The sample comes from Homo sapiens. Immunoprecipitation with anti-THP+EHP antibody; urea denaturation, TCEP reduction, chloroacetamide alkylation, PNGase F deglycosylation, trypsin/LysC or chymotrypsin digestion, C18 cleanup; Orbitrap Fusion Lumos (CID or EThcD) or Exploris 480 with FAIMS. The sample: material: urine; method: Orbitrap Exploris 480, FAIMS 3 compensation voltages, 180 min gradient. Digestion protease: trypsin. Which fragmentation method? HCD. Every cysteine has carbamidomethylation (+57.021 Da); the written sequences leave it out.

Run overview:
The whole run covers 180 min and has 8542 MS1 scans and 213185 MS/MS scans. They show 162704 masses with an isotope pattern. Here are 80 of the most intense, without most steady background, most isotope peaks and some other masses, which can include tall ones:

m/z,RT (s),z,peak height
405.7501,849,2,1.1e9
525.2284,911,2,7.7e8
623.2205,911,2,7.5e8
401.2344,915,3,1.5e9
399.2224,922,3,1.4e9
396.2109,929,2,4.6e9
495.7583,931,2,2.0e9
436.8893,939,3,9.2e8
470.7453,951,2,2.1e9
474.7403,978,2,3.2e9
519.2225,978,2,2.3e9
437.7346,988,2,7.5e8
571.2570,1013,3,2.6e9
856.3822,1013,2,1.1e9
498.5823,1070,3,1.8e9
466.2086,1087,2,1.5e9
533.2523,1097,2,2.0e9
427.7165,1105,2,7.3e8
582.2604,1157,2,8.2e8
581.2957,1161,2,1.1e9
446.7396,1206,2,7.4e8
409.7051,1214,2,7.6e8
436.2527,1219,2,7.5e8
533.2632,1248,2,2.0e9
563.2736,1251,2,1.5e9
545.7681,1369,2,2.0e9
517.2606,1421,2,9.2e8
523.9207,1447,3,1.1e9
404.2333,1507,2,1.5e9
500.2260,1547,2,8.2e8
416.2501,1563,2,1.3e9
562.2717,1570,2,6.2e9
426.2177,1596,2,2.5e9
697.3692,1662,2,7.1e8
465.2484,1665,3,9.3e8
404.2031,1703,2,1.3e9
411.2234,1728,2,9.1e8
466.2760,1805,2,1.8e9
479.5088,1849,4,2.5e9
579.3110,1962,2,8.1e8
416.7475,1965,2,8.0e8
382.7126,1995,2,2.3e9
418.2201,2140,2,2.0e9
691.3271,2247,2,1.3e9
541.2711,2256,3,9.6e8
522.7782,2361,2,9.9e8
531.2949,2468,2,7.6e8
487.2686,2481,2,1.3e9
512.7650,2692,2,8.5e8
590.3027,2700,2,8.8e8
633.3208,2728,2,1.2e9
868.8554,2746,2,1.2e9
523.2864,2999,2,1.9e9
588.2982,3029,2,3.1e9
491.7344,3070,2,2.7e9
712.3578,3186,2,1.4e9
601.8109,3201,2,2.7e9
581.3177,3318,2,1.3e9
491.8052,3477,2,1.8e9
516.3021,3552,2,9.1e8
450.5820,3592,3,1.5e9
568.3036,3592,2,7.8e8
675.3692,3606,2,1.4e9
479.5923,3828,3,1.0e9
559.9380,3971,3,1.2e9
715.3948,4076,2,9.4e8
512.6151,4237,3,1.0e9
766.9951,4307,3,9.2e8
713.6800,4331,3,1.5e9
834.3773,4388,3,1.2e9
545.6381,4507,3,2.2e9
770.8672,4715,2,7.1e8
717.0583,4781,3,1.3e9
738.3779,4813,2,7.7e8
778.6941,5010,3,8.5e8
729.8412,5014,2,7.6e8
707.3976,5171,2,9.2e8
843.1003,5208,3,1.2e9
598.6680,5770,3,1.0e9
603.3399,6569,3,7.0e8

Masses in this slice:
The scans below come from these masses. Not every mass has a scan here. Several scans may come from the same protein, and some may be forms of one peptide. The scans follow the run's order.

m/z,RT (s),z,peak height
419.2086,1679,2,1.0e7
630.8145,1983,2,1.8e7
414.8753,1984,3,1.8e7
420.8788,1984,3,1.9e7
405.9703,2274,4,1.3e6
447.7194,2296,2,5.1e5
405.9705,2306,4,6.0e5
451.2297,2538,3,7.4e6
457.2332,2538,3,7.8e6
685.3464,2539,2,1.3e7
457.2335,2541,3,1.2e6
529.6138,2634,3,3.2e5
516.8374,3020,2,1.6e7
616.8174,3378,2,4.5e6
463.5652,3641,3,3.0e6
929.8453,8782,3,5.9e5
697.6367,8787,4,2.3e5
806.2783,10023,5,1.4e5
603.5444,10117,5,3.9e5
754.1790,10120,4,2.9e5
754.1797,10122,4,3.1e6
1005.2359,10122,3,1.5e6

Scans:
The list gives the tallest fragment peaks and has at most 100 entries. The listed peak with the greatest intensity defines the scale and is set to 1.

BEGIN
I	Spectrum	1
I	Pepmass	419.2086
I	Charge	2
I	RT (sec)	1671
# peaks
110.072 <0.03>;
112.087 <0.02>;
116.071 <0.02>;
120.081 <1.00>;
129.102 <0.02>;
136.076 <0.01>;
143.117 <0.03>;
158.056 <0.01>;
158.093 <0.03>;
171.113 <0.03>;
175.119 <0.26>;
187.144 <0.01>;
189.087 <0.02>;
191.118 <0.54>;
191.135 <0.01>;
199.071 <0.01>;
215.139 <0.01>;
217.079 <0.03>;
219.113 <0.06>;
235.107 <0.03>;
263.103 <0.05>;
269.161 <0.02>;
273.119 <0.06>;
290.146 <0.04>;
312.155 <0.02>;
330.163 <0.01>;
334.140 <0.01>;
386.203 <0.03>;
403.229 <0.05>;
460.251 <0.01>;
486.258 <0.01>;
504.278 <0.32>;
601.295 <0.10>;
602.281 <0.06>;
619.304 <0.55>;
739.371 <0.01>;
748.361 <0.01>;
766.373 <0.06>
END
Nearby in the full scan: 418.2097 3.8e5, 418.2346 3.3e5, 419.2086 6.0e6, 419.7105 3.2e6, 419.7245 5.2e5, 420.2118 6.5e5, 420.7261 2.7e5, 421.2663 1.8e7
Sequence: AFDTLDR
Probability: 99%
Fragment ions:
- 112.087: imm(R-NH3)
- 120.081: imm(F)
- 158.093: y1-NH3
- 175.119: y1
- 187.144: TL-CO internal
- 191.118: a2
- 215.139: TL internal
- 219.113: b2
- 235.107: FD-CO internal
- 263.103: FD internal
- 273.119: y2-NH3
- 290.146: y2
- 312.155: DTL-H2O internal
- 330.163: DTL internal
- 334.140: b3
- 386.203: y3-NH3
- 403.229: y3
- 504.278: y4
- 601.295: y5-H2O
- 602.281: y5-NH3
- 619.304: y5
- 748.361: y6-H2O
- 766.373: y6

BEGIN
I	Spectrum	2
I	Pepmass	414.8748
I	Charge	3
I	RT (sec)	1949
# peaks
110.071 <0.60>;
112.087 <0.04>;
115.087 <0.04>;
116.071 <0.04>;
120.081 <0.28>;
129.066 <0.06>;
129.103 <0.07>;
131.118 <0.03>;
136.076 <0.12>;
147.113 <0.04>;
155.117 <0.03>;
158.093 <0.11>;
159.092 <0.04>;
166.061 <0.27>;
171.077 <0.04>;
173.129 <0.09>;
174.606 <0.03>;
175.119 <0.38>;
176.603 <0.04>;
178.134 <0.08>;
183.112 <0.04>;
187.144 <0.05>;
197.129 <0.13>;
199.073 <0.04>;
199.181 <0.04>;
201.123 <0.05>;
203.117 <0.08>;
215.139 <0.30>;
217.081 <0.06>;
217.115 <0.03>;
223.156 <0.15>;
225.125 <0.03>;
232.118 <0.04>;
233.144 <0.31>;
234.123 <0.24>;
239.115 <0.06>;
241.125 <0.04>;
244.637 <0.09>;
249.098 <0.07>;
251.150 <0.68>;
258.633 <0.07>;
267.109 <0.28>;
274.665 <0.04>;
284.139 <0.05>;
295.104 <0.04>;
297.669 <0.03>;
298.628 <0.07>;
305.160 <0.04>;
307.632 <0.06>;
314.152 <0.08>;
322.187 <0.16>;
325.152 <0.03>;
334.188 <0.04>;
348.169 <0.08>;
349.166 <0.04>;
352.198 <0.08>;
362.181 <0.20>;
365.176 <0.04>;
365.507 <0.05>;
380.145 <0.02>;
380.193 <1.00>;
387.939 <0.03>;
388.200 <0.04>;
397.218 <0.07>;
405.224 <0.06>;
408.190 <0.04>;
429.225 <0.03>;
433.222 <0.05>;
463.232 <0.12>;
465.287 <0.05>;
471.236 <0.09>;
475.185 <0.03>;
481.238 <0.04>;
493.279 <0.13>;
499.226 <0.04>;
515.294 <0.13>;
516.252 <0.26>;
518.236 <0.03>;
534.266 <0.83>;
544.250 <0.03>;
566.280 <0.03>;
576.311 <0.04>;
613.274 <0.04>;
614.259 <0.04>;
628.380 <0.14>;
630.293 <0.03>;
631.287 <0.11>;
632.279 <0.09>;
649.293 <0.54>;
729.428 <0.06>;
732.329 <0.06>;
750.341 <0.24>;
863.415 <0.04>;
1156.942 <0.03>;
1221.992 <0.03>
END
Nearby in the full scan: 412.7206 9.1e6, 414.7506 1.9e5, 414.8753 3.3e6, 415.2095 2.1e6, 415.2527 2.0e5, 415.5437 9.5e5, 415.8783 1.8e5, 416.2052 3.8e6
Sequence: LHEITN[Ammonia-loss]ETFR
Probability: 75%
Could also be: anything else - 25%
Fragment ions:
- 110.071: imm(H)
- 112.087: imm(R-NH3)
- 120.081: imm(F)
- 158.093: y1-NH3
- 171.077: TN[Ammonia-loss]-CO internal
- 175.119: y1
- 187.144: IT-CO internal
- 197.129: IT-H2O internal
- 199.073: TN[Ammonia-loss] internal
- 203.117: y3-H2O++
- 215.139: IT internal
- 223.156: a2
- 239.115: HE-CO internal
- 249.098: HE-H2O internal
- 251.150: b2
- 267.109: HE internal
- 297.669: b5++
- 305.160: y2-NH3
- 322.187: y2
- 325.152: y5++
- 352.198: a3
- 362.181: b3-H2O
- 380.193: b3
- 405.224: y3-H2O
- 475.185: N[Ammonia-loss]ETF internal
- 481.238: HEIT internal
- 493.279: b4
- 534.266: y4-H2O
- 576.311: b5-H2O
- 631.287: y5-H2O
- 649.293: y5
- 732.329: y6-H2O
- 750.341: y6

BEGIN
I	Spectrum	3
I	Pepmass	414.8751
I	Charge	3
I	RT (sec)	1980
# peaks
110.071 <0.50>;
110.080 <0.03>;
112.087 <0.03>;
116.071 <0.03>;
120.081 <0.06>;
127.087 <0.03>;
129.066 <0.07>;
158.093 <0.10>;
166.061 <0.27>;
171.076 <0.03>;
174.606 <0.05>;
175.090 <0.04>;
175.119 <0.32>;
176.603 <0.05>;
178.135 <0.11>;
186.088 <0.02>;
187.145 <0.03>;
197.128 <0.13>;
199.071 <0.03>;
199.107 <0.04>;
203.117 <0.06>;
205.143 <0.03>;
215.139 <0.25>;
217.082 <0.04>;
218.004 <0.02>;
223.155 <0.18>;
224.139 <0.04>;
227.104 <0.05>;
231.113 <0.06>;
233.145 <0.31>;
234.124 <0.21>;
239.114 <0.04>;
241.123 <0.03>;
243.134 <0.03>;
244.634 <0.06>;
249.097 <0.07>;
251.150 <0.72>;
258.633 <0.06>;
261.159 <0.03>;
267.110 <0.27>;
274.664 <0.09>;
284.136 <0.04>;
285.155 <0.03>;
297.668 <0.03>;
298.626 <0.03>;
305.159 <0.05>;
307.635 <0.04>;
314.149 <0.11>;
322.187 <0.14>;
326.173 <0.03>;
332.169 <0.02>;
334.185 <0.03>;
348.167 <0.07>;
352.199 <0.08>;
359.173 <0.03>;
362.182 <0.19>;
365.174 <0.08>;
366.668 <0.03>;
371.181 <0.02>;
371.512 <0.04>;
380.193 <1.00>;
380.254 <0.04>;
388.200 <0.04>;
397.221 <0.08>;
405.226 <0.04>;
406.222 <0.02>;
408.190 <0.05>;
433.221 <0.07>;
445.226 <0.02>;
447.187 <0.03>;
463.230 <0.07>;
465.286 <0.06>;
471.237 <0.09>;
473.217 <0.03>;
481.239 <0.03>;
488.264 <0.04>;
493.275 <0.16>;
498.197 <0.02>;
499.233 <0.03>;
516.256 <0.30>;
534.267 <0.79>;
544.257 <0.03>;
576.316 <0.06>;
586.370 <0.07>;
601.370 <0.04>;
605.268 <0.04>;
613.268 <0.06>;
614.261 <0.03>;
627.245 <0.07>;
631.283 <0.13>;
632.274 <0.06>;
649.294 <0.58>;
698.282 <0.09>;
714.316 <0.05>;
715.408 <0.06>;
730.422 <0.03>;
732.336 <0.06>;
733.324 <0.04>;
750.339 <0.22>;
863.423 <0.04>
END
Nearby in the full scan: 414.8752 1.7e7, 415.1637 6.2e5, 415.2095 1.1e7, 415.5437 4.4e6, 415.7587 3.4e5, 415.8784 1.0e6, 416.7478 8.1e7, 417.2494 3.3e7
Sequence: LHEITN[Ammonia-loss]ETFR
Probability: 75%
Could also be: anything else - 25%
Fragment ions:
- 110.071: imm(H)
- 112.087: imm(R-NH3)
- 120.081: imm(F)
- 158.093: y1-NH3
- 171.076: TN[Ammonia-loss]-CO internal
- 175.119: y1
- 187.145: IT-CO internal
- 197.128: IT-H2O internal
- 199.071: TN[Ammonia-loss] internal
- 203.117: y3-H2O++
- 215.139: IT internal
- 223.155: a2
- 239.114: HE-CO internal
- 243.134: EI internal
- 249.097: HE-H2O internal
- 251.150: b2
- 267.110: HE internal
- 297.668: b5++
- 305.159: y2-NH3
- 322.187: y2
- 352.199: a3
- 362.182: b3-H2O
- 366.668: y6-H2O++
- 380.193: b3
- 405.226: y3-H2O
- 481.239: HEIT internal
- 493.275: b4
- 534.267: y4-H2O
- 576.316: b5-H2O
- 631.283: y5-H2O
- 632.274: y5-NH3
- 649.294: y5
- 732.336: y6-H2O
- 750.339: y6
- 863.423: y7

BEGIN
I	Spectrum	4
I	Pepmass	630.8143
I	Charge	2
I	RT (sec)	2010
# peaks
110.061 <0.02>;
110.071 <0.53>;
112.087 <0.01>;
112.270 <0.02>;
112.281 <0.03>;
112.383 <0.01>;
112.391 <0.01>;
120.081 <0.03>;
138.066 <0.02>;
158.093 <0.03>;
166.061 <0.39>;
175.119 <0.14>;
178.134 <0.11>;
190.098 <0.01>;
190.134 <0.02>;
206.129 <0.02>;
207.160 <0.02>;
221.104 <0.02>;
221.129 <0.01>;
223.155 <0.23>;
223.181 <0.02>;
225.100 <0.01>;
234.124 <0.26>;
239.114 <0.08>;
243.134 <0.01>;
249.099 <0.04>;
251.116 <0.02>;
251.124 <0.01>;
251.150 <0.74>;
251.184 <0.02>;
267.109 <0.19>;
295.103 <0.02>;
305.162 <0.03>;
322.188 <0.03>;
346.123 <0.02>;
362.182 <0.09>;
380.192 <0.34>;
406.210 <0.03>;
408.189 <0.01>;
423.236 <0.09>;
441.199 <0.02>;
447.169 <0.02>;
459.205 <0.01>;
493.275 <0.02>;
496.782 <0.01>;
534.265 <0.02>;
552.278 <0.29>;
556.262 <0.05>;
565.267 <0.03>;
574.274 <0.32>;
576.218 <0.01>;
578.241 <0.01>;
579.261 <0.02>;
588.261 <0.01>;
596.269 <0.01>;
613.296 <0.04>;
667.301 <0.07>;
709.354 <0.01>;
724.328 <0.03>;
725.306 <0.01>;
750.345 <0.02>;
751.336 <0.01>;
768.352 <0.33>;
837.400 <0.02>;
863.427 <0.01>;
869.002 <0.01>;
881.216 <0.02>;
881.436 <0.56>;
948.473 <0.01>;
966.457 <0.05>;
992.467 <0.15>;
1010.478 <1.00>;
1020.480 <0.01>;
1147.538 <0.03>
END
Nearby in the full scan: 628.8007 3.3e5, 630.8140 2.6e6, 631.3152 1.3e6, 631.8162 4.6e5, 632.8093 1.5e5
Sequence: LHEITN[Deamidated]ETFR
Probability: 99%
Fragment ions:
- 110.071: imm(H)
- 112.087: imm(R-NH3)
- 120.081: imm(F)
- 158.093: y1-NH3
- 175.119: y1
- 223.155: a2
- 239.114: HE-CO internal
- 243.134: EI internal
- 249.099: HE-H2O internal
- 251.150: b2
- 267.109: HE internal
- 305.162: y2-NH3
- 322.188: y2
- 346.123: TN[Deamidated]E internal
- 362.182: b3-H2O
- 380.192: b3
- 406.210: y3-NH3
- 423.236: y3
- 447.169: TN[Deamidated]ET internal
- 493.275: b4
- 534.265: y4-H2O
- 552.278: y4
- 565.267: y9-H2O++
- 574.274: y9++
- 667.301: y5
- 709.354: b6
- 750.345: y6-H2O
- 768.352: y6
- 863.427: y7-H2O
- 881.436: y7
- 992.467: y8-H2O
- 1010.478: y8
- 1147.538: y9

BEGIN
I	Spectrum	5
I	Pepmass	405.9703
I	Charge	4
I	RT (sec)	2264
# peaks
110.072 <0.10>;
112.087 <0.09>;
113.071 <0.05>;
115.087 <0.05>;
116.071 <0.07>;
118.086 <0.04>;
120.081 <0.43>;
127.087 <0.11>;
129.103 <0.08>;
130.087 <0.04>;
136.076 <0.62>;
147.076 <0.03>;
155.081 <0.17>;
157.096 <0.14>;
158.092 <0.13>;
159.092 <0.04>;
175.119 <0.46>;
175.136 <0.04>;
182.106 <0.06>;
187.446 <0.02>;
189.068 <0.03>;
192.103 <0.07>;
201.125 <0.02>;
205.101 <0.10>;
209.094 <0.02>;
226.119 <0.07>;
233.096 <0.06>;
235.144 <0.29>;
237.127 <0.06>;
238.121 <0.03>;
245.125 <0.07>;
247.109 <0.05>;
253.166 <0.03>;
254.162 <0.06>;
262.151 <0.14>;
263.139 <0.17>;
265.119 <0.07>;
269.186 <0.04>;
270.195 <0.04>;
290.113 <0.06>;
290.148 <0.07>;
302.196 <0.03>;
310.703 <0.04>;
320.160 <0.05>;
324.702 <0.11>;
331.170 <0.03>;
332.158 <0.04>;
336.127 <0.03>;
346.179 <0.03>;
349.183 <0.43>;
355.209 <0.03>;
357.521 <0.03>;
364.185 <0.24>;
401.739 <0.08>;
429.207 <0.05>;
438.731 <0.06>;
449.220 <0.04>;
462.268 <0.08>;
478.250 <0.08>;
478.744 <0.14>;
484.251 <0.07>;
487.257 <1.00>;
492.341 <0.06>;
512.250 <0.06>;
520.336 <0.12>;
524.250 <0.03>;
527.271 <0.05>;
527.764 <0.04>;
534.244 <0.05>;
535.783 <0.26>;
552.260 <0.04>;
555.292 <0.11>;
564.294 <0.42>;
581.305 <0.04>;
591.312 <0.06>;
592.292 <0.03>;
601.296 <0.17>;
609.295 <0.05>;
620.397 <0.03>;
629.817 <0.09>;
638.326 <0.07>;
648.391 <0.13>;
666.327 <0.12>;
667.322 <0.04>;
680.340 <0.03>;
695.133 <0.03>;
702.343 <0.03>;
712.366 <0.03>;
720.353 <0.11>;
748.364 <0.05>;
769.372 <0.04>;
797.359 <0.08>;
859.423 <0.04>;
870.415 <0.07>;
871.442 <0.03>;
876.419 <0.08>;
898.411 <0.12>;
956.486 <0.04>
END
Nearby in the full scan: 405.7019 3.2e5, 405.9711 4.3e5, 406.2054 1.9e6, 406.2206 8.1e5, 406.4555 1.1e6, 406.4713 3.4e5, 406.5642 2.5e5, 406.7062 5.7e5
Sequence: IRHIQPGAFDT[Dehydrated]LDR
Probability: 50%
Could also be: IRHIQPGAFD[Dehydrated]TLDR - 35%; anything else - 15%
These differ only in where the modification sits.
Fragment ions, assuming the first:
- 110.072: imm(H)
- 112.087: imm(R-NH3)
- 120.081: imm(F)
- 127.087: b2-NH3++
- 158.092: y1-NH3
- 175.119: y1
- 226.119: PGA internal
- 253.166: b2-NH3
- 270.195: b2
- 290.148: y2
- 324.702: b5++
- 401.739: b7++
- 492.341: a4
- 520.336: b4
- 601.296: y5
- 620.397: a5
- 648.391: b5
- 748.364: y6
- 876.419: y8

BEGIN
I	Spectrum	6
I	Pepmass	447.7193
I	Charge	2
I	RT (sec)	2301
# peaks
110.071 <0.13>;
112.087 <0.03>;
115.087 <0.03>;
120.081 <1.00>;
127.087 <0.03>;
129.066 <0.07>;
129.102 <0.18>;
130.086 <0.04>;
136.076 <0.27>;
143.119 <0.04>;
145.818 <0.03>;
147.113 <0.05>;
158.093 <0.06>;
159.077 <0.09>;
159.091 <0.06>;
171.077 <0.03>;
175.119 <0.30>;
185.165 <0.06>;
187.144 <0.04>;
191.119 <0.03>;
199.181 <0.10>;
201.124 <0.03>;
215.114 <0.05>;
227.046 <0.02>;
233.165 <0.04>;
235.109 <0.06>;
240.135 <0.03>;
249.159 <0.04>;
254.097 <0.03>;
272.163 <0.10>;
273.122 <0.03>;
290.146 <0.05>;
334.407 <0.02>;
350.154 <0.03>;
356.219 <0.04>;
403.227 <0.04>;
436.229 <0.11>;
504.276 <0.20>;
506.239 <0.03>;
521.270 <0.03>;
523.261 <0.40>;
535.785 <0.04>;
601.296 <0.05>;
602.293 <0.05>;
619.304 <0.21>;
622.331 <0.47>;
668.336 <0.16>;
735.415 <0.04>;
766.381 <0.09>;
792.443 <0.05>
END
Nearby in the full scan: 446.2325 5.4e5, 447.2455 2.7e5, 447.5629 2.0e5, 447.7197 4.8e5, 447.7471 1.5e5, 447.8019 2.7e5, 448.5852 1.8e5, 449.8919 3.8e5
Compared with scan 1, the neutral mass is about 57.02 Da heavier. Shared peaks include that scan's y1, y2, y3, y4, y5 and y6.
Sequence: GAFDTLDR
Probability: 99%
Fragment ions:
- 112.087: imm(R-NH3)
- 120.081: imm(F)
- 129.066: b2
- 158.093: y1-NH3
- 175.119: y1
- 273.122: y2-NH3
- 290.146: y2
- 403.227: y3
- 504.276: y4
- 601.296: y5-H2O
- 619.304: y5
- 766.381: y6

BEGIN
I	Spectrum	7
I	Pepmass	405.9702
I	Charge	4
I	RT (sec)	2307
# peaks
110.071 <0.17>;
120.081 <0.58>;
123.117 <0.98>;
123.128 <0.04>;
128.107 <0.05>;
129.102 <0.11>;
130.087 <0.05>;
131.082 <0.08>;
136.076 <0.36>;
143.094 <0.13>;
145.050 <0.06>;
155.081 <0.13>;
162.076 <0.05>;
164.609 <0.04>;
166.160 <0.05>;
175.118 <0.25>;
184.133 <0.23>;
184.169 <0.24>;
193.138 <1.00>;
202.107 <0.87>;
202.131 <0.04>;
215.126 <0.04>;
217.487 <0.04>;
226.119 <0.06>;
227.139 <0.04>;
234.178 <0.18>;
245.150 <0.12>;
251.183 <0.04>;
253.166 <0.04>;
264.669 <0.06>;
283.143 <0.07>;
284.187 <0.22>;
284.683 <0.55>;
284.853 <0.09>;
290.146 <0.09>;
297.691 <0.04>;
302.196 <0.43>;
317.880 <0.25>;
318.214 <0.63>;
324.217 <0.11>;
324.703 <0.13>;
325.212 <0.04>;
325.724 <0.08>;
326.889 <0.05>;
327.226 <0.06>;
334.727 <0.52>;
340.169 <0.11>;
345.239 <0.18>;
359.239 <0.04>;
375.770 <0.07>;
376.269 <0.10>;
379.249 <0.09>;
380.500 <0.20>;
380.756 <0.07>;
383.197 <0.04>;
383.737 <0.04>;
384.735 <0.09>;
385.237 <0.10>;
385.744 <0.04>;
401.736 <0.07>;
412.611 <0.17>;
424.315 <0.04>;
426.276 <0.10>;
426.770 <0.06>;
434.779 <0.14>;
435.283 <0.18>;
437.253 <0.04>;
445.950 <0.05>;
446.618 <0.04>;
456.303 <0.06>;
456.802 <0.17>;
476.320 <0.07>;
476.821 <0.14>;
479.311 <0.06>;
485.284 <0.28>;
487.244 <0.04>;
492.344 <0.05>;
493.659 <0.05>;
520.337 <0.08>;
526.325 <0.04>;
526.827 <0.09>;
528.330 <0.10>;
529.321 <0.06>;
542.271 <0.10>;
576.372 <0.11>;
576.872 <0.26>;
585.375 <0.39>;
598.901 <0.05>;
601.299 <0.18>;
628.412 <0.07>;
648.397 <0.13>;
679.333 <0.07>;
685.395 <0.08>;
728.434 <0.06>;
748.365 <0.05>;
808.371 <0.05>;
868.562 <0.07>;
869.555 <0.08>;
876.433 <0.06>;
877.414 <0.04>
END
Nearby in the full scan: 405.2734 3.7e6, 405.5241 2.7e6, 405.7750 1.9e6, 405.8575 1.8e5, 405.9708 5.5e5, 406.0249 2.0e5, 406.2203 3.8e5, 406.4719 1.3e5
Sequence: IRHIQPGAFDT[Dehydrated]LDR
Probability: 25%
Could also be: IRHIQPGAFD[Dehydrated]TLDR - 15%; anything else - 60%
These differ only in where the modification sits.
Fragment ions, assuming the first:
- 110.071: imm(H)
- 120.081: imm(F)
- 175.118: y1
- 253.166: b2-NH3
- 290.146: y2
- 324.703: b5++
- 379.249: a3
- 401.736: b7++
- 437.253: b8++
- 487.244: y9++
- 492.344: a4
- 520.337: b4
- 542.271: y10-H2O++
- 601.299: y5
- 648.397: b5
- 728.434: b6-NH3
- 748.365: y6
- 876.433: y8

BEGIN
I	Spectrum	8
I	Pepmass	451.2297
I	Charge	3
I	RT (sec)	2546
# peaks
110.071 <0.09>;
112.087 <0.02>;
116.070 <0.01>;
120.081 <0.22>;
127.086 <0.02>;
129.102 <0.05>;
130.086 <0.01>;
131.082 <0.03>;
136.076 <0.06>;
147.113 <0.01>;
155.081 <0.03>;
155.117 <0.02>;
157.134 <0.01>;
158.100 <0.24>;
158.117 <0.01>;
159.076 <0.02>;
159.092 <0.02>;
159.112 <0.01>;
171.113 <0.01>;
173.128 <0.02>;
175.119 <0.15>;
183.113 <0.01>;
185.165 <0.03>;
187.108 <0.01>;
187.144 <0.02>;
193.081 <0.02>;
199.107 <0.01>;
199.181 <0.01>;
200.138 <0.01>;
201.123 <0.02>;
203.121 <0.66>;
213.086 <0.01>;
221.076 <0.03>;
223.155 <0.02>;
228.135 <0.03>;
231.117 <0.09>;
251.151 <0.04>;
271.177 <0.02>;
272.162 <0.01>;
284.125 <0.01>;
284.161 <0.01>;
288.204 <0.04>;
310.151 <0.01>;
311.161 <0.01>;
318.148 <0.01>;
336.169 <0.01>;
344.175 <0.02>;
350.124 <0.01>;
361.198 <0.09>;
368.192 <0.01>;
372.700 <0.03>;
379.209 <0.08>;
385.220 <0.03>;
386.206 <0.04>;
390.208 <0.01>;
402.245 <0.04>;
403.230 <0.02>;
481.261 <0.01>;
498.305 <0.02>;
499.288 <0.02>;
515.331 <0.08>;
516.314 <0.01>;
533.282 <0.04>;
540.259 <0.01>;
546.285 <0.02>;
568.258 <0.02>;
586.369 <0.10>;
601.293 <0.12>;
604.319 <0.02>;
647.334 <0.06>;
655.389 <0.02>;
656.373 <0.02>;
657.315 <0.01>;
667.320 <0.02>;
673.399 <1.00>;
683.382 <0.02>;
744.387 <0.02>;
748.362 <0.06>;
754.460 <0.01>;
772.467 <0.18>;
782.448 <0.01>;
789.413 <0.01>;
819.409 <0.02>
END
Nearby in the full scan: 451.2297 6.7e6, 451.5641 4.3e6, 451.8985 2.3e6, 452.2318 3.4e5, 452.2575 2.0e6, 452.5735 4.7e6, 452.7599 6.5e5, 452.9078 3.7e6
Sequence: HIQPGAFDT[Dehydrated]LDR
Probability: 40%
Could also be: HIQPGAFD[Dehydrated]TLDR - 25%; HIQPGAFDTLD[Dehydrated]R - 20%
These differ only in where the modification sits.
Fragment ions, assuming the first:
- 110.071: imm(H)
- 112.087: imm(R-NH3)
- 120.081: imm(F)
- 175.119: y1
- 223.155: a2
- 251.151: b2
- 361.198: b3-H2O
- 379.209: b3
- 385.220: y3-H2O
- 386.206: y3-NH3
- 403.230: y3
- 533.282: b5
- 601.293: y5
- 604.319: b6
- 748.362: y6

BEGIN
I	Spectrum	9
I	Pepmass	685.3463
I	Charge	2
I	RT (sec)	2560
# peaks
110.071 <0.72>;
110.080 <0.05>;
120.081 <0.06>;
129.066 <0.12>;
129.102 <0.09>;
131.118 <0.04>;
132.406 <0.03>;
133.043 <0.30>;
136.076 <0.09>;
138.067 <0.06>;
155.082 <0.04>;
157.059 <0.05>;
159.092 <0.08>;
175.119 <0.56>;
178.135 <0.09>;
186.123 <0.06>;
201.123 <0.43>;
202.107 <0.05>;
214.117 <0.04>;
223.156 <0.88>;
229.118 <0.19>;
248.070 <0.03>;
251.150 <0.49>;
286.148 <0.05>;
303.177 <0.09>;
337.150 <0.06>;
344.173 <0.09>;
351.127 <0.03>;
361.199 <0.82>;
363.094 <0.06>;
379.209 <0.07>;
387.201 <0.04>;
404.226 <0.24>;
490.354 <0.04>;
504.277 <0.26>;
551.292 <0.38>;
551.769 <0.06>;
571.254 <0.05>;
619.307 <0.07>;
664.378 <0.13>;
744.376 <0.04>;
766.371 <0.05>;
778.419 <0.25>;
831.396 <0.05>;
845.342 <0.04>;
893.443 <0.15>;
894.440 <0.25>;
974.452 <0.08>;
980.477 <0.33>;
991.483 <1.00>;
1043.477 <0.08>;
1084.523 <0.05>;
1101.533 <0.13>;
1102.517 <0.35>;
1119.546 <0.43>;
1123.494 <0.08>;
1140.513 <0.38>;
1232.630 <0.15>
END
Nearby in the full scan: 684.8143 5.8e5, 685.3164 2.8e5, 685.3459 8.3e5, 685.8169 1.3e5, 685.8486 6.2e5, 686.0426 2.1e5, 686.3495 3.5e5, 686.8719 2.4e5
Compared with scan 6, this peptide measures about 475.25 Da heavier. The peaks in common include scan 6's y1, y4, y5 and y6.
Sequence: HIQPGAFDTLDR
Probability: 99%
Fragment ions:
- 110.071: imm(H)
- 120.081: imm(F)
- 129.066: GA internal
- 155.082: PG internal
- 175.119: y1
- 223.156: a2
- 251.150: b2
- 361.199: b3-H2O
- 379.209: b3
- 504.277: y4
- 551.769: y10-NH3++
- 619.307: y5
- 766.371: y6
- 894.440: y8
- 974.452: y9-NH3
- 991.483: y9
- 1101.533: y10-H2O
- 1102.517: y10-NH3
- 1119.546: y10
- 1232.630: y11
Another precursor seems to contribute: VECSDNLFTQR/2 at m/z 684.81, with b2 229.118, y2 303.177, y3 404.226, y4 551.292, y5 664.378, y6 778.419, y7 893.443, y8 980.477, y9 1140.513

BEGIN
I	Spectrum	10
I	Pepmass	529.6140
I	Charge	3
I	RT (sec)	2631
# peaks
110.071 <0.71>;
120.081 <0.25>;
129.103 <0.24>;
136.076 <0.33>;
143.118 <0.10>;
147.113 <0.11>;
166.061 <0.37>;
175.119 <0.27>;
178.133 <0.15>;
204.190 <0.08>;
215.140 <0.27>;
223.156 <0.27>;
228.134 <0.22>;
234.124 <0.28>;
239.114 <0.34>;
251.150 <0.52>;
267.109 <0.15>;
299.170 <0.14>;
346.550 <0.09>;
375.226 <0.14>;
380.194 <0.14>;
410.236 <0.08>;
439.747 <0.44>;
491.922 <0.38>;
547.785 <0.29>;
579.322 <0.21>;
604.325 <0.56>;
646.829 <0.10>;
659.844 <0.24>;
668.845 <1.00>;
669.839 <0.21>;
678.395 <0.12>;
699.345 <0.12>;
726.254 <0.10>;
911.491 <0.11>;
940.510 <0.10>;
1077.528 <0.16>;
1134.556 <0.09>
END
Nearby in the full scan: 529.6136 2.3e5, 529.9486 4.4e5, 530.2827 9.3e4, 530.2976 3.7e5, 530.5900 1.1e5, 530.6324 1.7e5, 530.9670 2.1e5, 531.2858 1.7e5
Against scan 4, this peptide measures about 326.21 Da heavier. The peaks in common include that scan's b2, b3 and y1.
Sequence: LHEITN[Deamidated]ETFRGLR
Probability: 98%
Fragment ions:
- 110.071: imm(H)
- 120.081: imm(F)
- 175.119: y1
- 215.140: IT internal
- 223.156: a2
- 239.114: HE-CO internal
- 251.150: b2
- 267.109: HE internal
- 375.226: y6++
- 380.194: b3
- 439.747: y7++
- 491.922: y12+++
- 547.785: y9++
- 604.325: y10++
- 659.844: y11-H2O++
- 668.845: y11++
- 1077.528: y9-NH3

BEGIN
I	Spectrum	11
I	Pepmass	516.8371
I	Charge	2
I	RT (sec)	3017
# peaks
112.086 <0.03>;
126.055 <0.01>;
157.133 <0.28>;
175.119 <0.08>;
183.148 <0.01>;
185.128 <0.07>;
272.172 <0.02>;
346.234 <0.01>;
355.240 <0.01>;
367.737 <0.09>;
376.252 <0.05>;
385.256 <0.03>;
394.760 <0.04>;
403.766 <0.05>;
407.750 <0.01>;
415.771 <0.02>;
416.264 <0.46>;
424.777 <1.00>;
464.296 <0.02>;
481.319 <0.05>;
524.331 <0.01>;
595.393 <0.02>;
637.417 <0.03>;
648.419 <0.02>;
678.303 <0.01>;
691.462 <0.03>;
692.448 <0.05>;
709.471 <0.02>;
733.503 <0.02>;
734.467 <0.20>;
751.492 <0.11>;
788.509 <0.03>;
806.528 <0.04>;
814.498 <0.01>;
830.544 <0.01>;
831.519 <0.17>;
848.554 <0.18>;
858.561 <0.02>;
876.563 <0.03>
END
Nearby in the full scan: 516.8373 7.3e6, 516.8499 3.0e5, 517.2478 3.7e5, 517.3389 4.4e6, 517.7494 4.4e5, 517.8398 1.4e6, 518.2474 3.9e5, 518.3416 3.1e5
Sequence: ALPPLRLPR
Probability: 99%
Fragment ions:
- 112.086: imm(R-NH3)
- 157.133: a2
- 175.119: y1
- 185.128: b2
- 272.172: y2
- 367.737: y6-NH3++
- 376.252: y6++
- 385.256: y3
- 416.264: y7-NH3++
- 424.777: y7++
- 464.296: PPLR internal
- 481.319: y8++
- 524.331: y4-NH3
- 637.417: y5-NH3
- 648.419: b6
- 734.467: y6-NH3
- 751.492: y6
- 831.519: y7-NH3
- 848.554: y7
- 858.561: b8

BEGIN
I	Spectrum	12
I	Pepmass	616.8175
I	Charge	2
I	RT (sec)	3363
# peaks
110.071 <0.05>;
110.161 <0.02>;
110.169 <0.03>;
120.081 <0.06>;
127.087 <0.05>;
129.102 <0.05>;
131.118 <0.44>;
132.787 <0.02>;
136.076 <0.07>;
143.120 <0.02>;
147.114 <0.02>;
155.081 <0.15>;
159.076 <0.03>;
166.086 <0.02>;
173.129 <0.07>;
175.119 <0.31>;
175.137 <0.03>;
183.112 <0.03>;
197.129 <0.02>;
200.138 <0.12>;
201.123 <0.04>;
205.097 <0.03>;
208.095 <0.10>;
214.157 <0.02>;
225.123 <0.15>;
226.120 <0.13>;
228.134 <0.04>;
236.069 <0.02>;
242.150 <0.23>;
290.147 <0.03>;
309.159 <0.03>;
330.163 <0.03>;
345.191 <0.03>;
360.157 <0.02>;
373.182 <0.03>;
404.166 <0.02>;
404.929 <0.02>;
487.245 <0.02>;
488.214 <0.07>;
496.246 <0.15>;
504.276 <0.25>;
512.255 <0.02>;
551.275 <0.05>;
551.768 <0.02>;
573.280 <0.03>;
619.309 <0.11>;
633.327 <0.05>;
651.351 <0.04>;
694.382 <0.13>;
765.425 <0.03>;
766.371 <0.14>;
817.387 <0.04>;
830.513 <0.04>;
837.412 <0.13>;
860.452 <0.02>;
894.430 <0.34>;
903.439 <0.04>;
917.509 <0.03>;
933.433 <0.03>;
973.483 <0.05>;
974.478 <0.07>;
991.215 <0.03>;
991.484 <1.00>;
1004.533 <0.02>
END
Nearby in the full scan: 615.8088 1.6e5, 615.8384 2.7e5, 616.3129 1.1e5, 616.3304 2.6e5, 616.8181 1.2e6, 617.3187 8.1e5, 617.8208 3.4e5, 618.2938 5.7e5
Compared with scan 9, the neutral mass is about 137.06 Da lighter. The peaks in common include scan 9's y1, y4, y5, y6, y8 and y9. Shifted by that mass: scan 9's b3 to 242.150 (b2 here).
Sequence: IQPGAFDTLDR
Probability: 99%
Fragment ions:
- 120.081: imm(F)
- 127.087: PG-CO internal
- 155.081: PG internal
- 175.119: y1
- 214.157: a2
- 225.123: b2-NH3
- 226.120: QP internal
- 242.150: b2
- 290.147: y2
- 487.245: y4-NH3
- 488.214: PGAFD internal
- 496.246: y9++
- 504.276: y4
- 551.275: y10-H2O++
- 551.768: y10-NH3++
- 619.309: y5
- 766.371: y6
- 837.412: y7
- 894.430: y8
- 973.483: y9-H2O
- 991.484: y9

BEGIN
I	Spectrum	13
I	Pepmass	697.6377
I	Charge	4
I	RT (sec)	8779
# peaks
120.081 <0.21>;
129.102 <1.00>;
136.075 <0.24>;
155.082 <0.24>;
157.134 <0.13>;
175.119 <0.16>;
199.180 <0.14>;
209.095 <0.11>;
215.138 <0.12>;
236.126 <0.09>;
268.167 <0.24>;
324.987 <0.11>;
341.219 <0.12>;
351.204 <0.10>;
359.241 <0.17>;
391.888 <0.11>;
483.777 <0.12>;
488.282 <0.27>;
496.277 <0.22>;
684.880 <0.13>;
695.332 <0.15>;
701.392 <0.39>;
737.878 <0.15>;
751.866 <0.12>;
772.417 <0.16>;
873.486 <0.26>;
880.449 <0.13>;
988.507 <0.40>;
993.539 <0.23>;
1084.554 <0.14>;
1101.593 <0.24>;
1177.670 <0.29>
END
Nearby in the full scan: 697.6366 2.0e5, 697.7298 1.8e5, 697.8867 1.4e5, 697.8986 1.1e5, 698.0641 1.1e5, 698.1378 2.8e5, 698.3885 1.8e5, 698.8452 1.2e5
Sequence: LLDLSHNSLLALEPGILDTANVEALR
Probability: 90%
Fragment ions:
- 155.082: PG internal
- 175.119: y1
- 199.180: a2
- 268.167: PGI internal
- 351.204: y6++
- 359.241: y3
- 488.282: y4
- 496.277: PGILD internal
- 684.880: y13++
- 701.392: y6
- 772.417: y7
- 873.486: y8
- 880.449: b8
- 988.507: y9
- 993.539: b9
- 1084.554: y10-NH3
- 1101.593: y10
- 1177.670: b11

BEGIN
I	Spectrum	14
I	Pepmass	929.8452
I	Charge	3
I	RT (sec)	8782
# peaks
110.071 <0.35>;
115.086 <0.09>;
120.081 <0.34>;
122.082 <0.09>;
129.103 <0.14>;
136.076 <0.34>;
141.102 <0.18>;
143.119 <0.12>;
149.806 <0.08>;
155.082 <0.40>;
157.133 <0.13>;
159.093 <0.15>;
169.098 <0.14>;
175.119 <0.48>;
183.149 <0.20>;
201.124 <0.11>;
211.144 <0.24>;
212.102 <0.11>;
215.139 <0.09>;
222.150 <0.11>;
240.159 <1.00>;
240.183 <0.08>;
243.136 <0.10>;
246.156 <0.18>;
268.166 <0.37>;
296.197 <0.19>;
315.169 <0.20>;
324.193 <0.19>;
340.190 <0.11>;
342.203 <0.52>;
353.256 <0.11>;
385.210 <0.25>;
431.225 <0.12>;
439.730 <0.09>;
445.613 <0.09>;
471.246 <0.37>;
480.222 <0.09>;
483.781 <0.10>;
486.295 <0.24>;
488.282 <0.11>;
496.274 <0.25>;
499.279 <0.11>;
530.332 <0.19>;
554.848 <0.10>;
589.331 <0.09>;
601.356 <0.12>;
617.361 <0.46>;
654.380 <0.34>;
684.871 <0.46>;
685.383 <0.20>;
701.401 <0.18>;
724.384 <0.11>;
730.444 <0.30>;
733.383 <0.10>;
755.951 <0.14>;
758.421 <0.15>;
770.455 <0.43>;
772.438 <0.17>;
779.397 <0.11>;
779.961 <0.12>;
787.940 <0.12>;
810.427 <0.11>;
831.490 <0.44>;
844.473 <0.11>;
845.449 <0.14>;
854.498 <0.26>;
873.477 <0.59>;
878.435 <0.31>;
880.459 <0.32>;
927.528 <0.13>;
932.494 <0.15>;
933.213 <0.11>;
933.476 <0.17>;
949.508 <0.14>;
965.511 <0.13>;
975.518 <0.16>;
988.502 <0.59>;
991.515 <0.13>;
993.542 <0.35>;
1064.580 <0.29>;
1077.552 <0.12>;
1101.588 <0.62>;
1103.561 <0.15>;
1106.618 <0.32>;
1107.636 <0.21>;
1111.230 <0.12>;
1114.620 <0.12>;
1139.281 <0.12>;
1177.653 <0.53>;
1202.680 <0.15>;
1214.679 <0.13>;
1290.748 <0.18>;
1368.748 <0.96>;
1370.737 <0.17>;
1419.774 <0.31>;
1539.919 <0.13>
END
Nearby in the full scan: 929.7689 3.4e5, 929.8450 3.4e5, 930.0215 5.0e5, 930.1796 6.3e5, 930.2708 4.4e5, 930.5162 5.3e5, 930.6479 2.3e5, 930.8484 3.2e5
Same neutral mass as scan 13, at another charge and at about the same time. Recurring here: that scan's b11, y1, y4, y6, y8, y9, y10 and y13++.
Sequence: LLDLSHNSLLALEPGILDTANVEALR
Probability: 99%
Fragment ions:
- 110.071: imm(H)
- 175.119: y1
- 268.166: PGI internal
- 315.169: NSL internal
- 324.193: b3-H2O
- 340.190: b6++
- 342.203: b3
- 488.282: y4
- 496.274: PGILD internal
- 589.331: b11++
- 684.871: y13++
- 701.401: y6
- 772.438: y7
- 873.477: y8
- 880.459: b8
- 949.508: b18-NH3++
- 975.518: b9-H2O
- 988.502: y9
- 993.542: b9
- 1101.588: y10
- 1106.618: b10
- 1114.620: y21-H2O++
- 1177.653: b11
- 1214.679: y11
- 1290.748: b12
- 1368.748: y13
- 1419.774: b13

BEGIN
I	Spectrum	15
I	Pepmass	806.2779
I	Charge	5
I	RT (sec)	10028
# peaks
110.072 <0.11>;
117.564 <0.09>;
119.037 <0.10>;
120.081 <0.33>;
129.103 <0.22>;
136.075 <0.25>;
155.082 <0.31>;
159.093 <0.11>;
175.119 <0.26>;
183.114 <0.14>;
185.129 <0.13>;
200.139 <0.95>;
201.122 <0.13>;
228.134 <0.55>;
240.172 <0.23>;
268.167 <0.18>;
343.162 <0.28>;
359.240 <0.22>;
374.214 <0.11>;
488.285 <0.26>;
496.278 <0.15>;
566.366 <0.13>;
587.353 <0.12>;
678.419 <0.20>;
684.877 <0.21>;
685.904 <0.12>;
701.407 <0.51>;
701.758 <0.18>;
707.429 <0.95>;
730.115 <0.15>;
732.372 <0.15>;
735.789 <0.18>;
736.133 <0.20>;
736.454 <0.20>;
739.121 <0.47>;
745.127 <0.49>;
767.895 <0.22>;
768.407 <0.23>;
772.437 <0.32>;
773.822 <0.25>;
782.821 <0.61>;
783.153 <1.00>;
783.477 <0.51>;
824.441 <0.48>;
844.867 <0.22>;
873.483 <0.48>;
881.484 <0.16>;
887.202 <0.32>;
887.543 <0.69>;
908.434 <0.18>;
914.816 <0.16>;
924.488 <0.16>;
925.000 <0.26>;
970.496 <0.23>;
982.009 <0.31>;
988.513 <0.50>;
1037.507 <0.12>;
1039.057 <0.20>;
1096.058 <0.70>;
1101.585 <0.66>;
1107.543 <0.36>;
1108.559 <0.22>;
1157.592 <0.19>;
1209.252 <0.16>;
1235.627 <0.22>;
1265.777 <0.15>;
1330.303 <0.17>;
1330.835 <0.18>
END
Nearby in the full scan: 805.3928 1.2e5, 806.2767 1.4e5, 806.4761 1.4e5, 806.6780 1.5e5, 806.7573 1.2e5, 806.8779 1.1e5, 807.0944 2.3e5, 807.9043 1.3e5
Against scan 13, this peptide measures about 1239.83 Da heavier. The peaks in common include scan 13's y1, y3, y4, y6, y8, y9, y10 and y13++.
Sequence: ALPPLRLPRLLLLDLSHNSLLALEPGILDTANVEALR
Probability: 90%
Fragment ions:
- 110.072: imm(H)
- 175.119: y1
- 185.129: b2
- 268.167: PGI internal
- 343.162: NVE internal
- 359.240: y3
- 488.285: y4
- 496.278: PGILD internal
- 587.353: y5
- 678.419: b18+++
- 684.877: y13++
- 701.407: y6
- 707.429: b19+++
- 745.127: b20+++
- 772.437: y7
- 782.821: b21+++
- 783.153: b21+++ iso1
- 873.483: y8
- 887.202: b24+++
- 887.543: b24+++ iso1
- 970.496: y9-H2O
- 988.513: y9
- 1101.585: y10
- 1209.252: b22++
- 1265.777: b23++
- 1330.303: b24++

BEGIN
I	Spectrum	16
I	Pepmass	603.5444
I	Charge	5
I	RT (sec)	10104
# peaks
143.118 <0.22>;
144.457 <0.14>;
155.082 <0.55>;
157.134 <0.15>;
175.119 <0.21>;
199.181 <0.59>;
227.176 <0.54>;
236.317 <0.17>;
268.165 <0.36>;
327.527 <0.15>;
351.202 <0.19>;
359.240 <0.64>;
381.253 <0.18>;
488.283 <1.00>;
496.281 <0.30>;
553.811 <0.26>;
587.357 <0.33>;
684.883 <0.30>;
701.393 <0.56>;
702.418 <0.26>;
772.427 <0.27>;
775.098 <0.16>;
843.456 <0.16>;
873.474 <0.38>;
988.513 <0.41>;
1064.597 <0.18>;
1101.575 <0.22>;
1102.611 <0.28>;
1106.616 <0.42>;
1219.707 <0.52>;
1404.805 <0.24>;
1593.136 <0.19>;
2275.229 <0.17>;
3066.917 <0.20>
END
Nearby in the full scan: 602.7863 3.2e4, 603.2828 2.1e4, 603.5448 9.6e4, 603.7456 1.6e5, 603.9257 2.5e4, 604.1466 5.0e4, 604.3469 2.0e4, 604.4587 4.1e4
Compared with scan 13, this peptide measures about 226.16 Da heavier. Recurring here: that scan's y4, y6, y6++, y7, y8, y9, y10 and y13++. Moved by the same mass: scan 13's b8 to 1106.616 (b10 here), b9 to 1219.707 (b11 here).
Sequence: LLLLDLSHNSLLALEPGILDTANVEALR
Probability: 99%
Fragment ions:
- 155.082: PG internal
- 175.119: y1
- 199.181: a2
- 227.176: b2
- 268.165: PGI internal
- 351.202: y6++
- 359.240: y3
- 488.283: y4
- 553.811: b10++
- 587.357: y5
- 684.883: y13++
- 701.393: y6
- 702.418: b13++
- 772.427: y7
- 873.474: y8
- 988.513: y9
- 1101.575: y10
- 1106.616: b10
- 1219.707: b11

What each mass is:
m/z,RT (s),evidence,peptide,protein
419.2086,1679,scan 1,AFDTLDR,VASN
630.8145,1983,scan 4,LHEITN[Deamidated]ETFR,VASN
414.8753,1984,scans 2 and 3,LHEITN[Ammonia-loss]ETFR (uncertain),"VASN, if the peptide is right"
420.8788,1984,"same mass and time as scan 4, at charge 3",LHEITN[Deamidated]ETFR,VASN
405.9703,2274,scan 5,IRHIQPGAFDT[Dehydrated]LDR (site uncertain),VASN
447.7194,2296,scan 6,GAFDTLDR,VASN
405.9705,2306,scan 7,IRHIQPGAFDT[Dehydrated]LDR (only a guess),"VASN, if the peptide is right"
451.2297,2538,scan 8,HIQPGAFDT[Dehydrated]LDR (site uncertain),VASN
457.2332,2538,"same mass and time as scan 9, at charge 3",HIQPGAFDTLDR,VASN
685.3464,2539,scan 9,HIQPGAFDTLDR,VASN
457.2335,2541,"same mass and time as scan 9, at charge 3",HIQPGAFDTLDR,VASN
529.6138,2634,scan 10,LHEITN[Deamidated]ETFRGLR,VASN
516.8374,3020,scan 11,ALPPLRLPR,VASN
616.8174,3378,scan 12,IQPGAFDTLDR,VASN
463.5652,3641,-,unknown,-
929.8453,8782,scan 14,LLDLSHNSLLALEPGILDTANVEALR,VASN
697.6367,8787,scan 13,LLDLSHNSLLALEPGILDTANVEALR,VASN
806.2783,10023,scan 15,ALPPLRLPRLLLLDLSHNSLLALEPGILDTANVEALR,VASN
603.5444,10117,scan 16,LLLLDLSHNSLLALEPGILDTANVEALR,VASN
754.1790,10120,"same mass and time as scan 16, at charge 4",LLLLDLSHNSLLALEPGILDTANVEALR,VASN
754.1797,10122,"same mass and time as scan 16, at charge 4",LLLLDLSHNSLLALEPGILDTANVEALR,VASN
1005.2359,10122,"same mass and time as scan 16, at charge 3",LLLLDLSHNSLLALEPGILDTANVEALR,VASN

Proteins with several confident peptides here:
- Scans 1, 4, 5, 6, 8, 9, 10, 11, 12, 13, 14, 15 and 16: 11 peptides of Vasorin (VASN, Q6EMK4). These scans cover residues 112-124, 136-149 and 162-198 of its 673 residues. Scans 2, 3 and 7 may belong here too.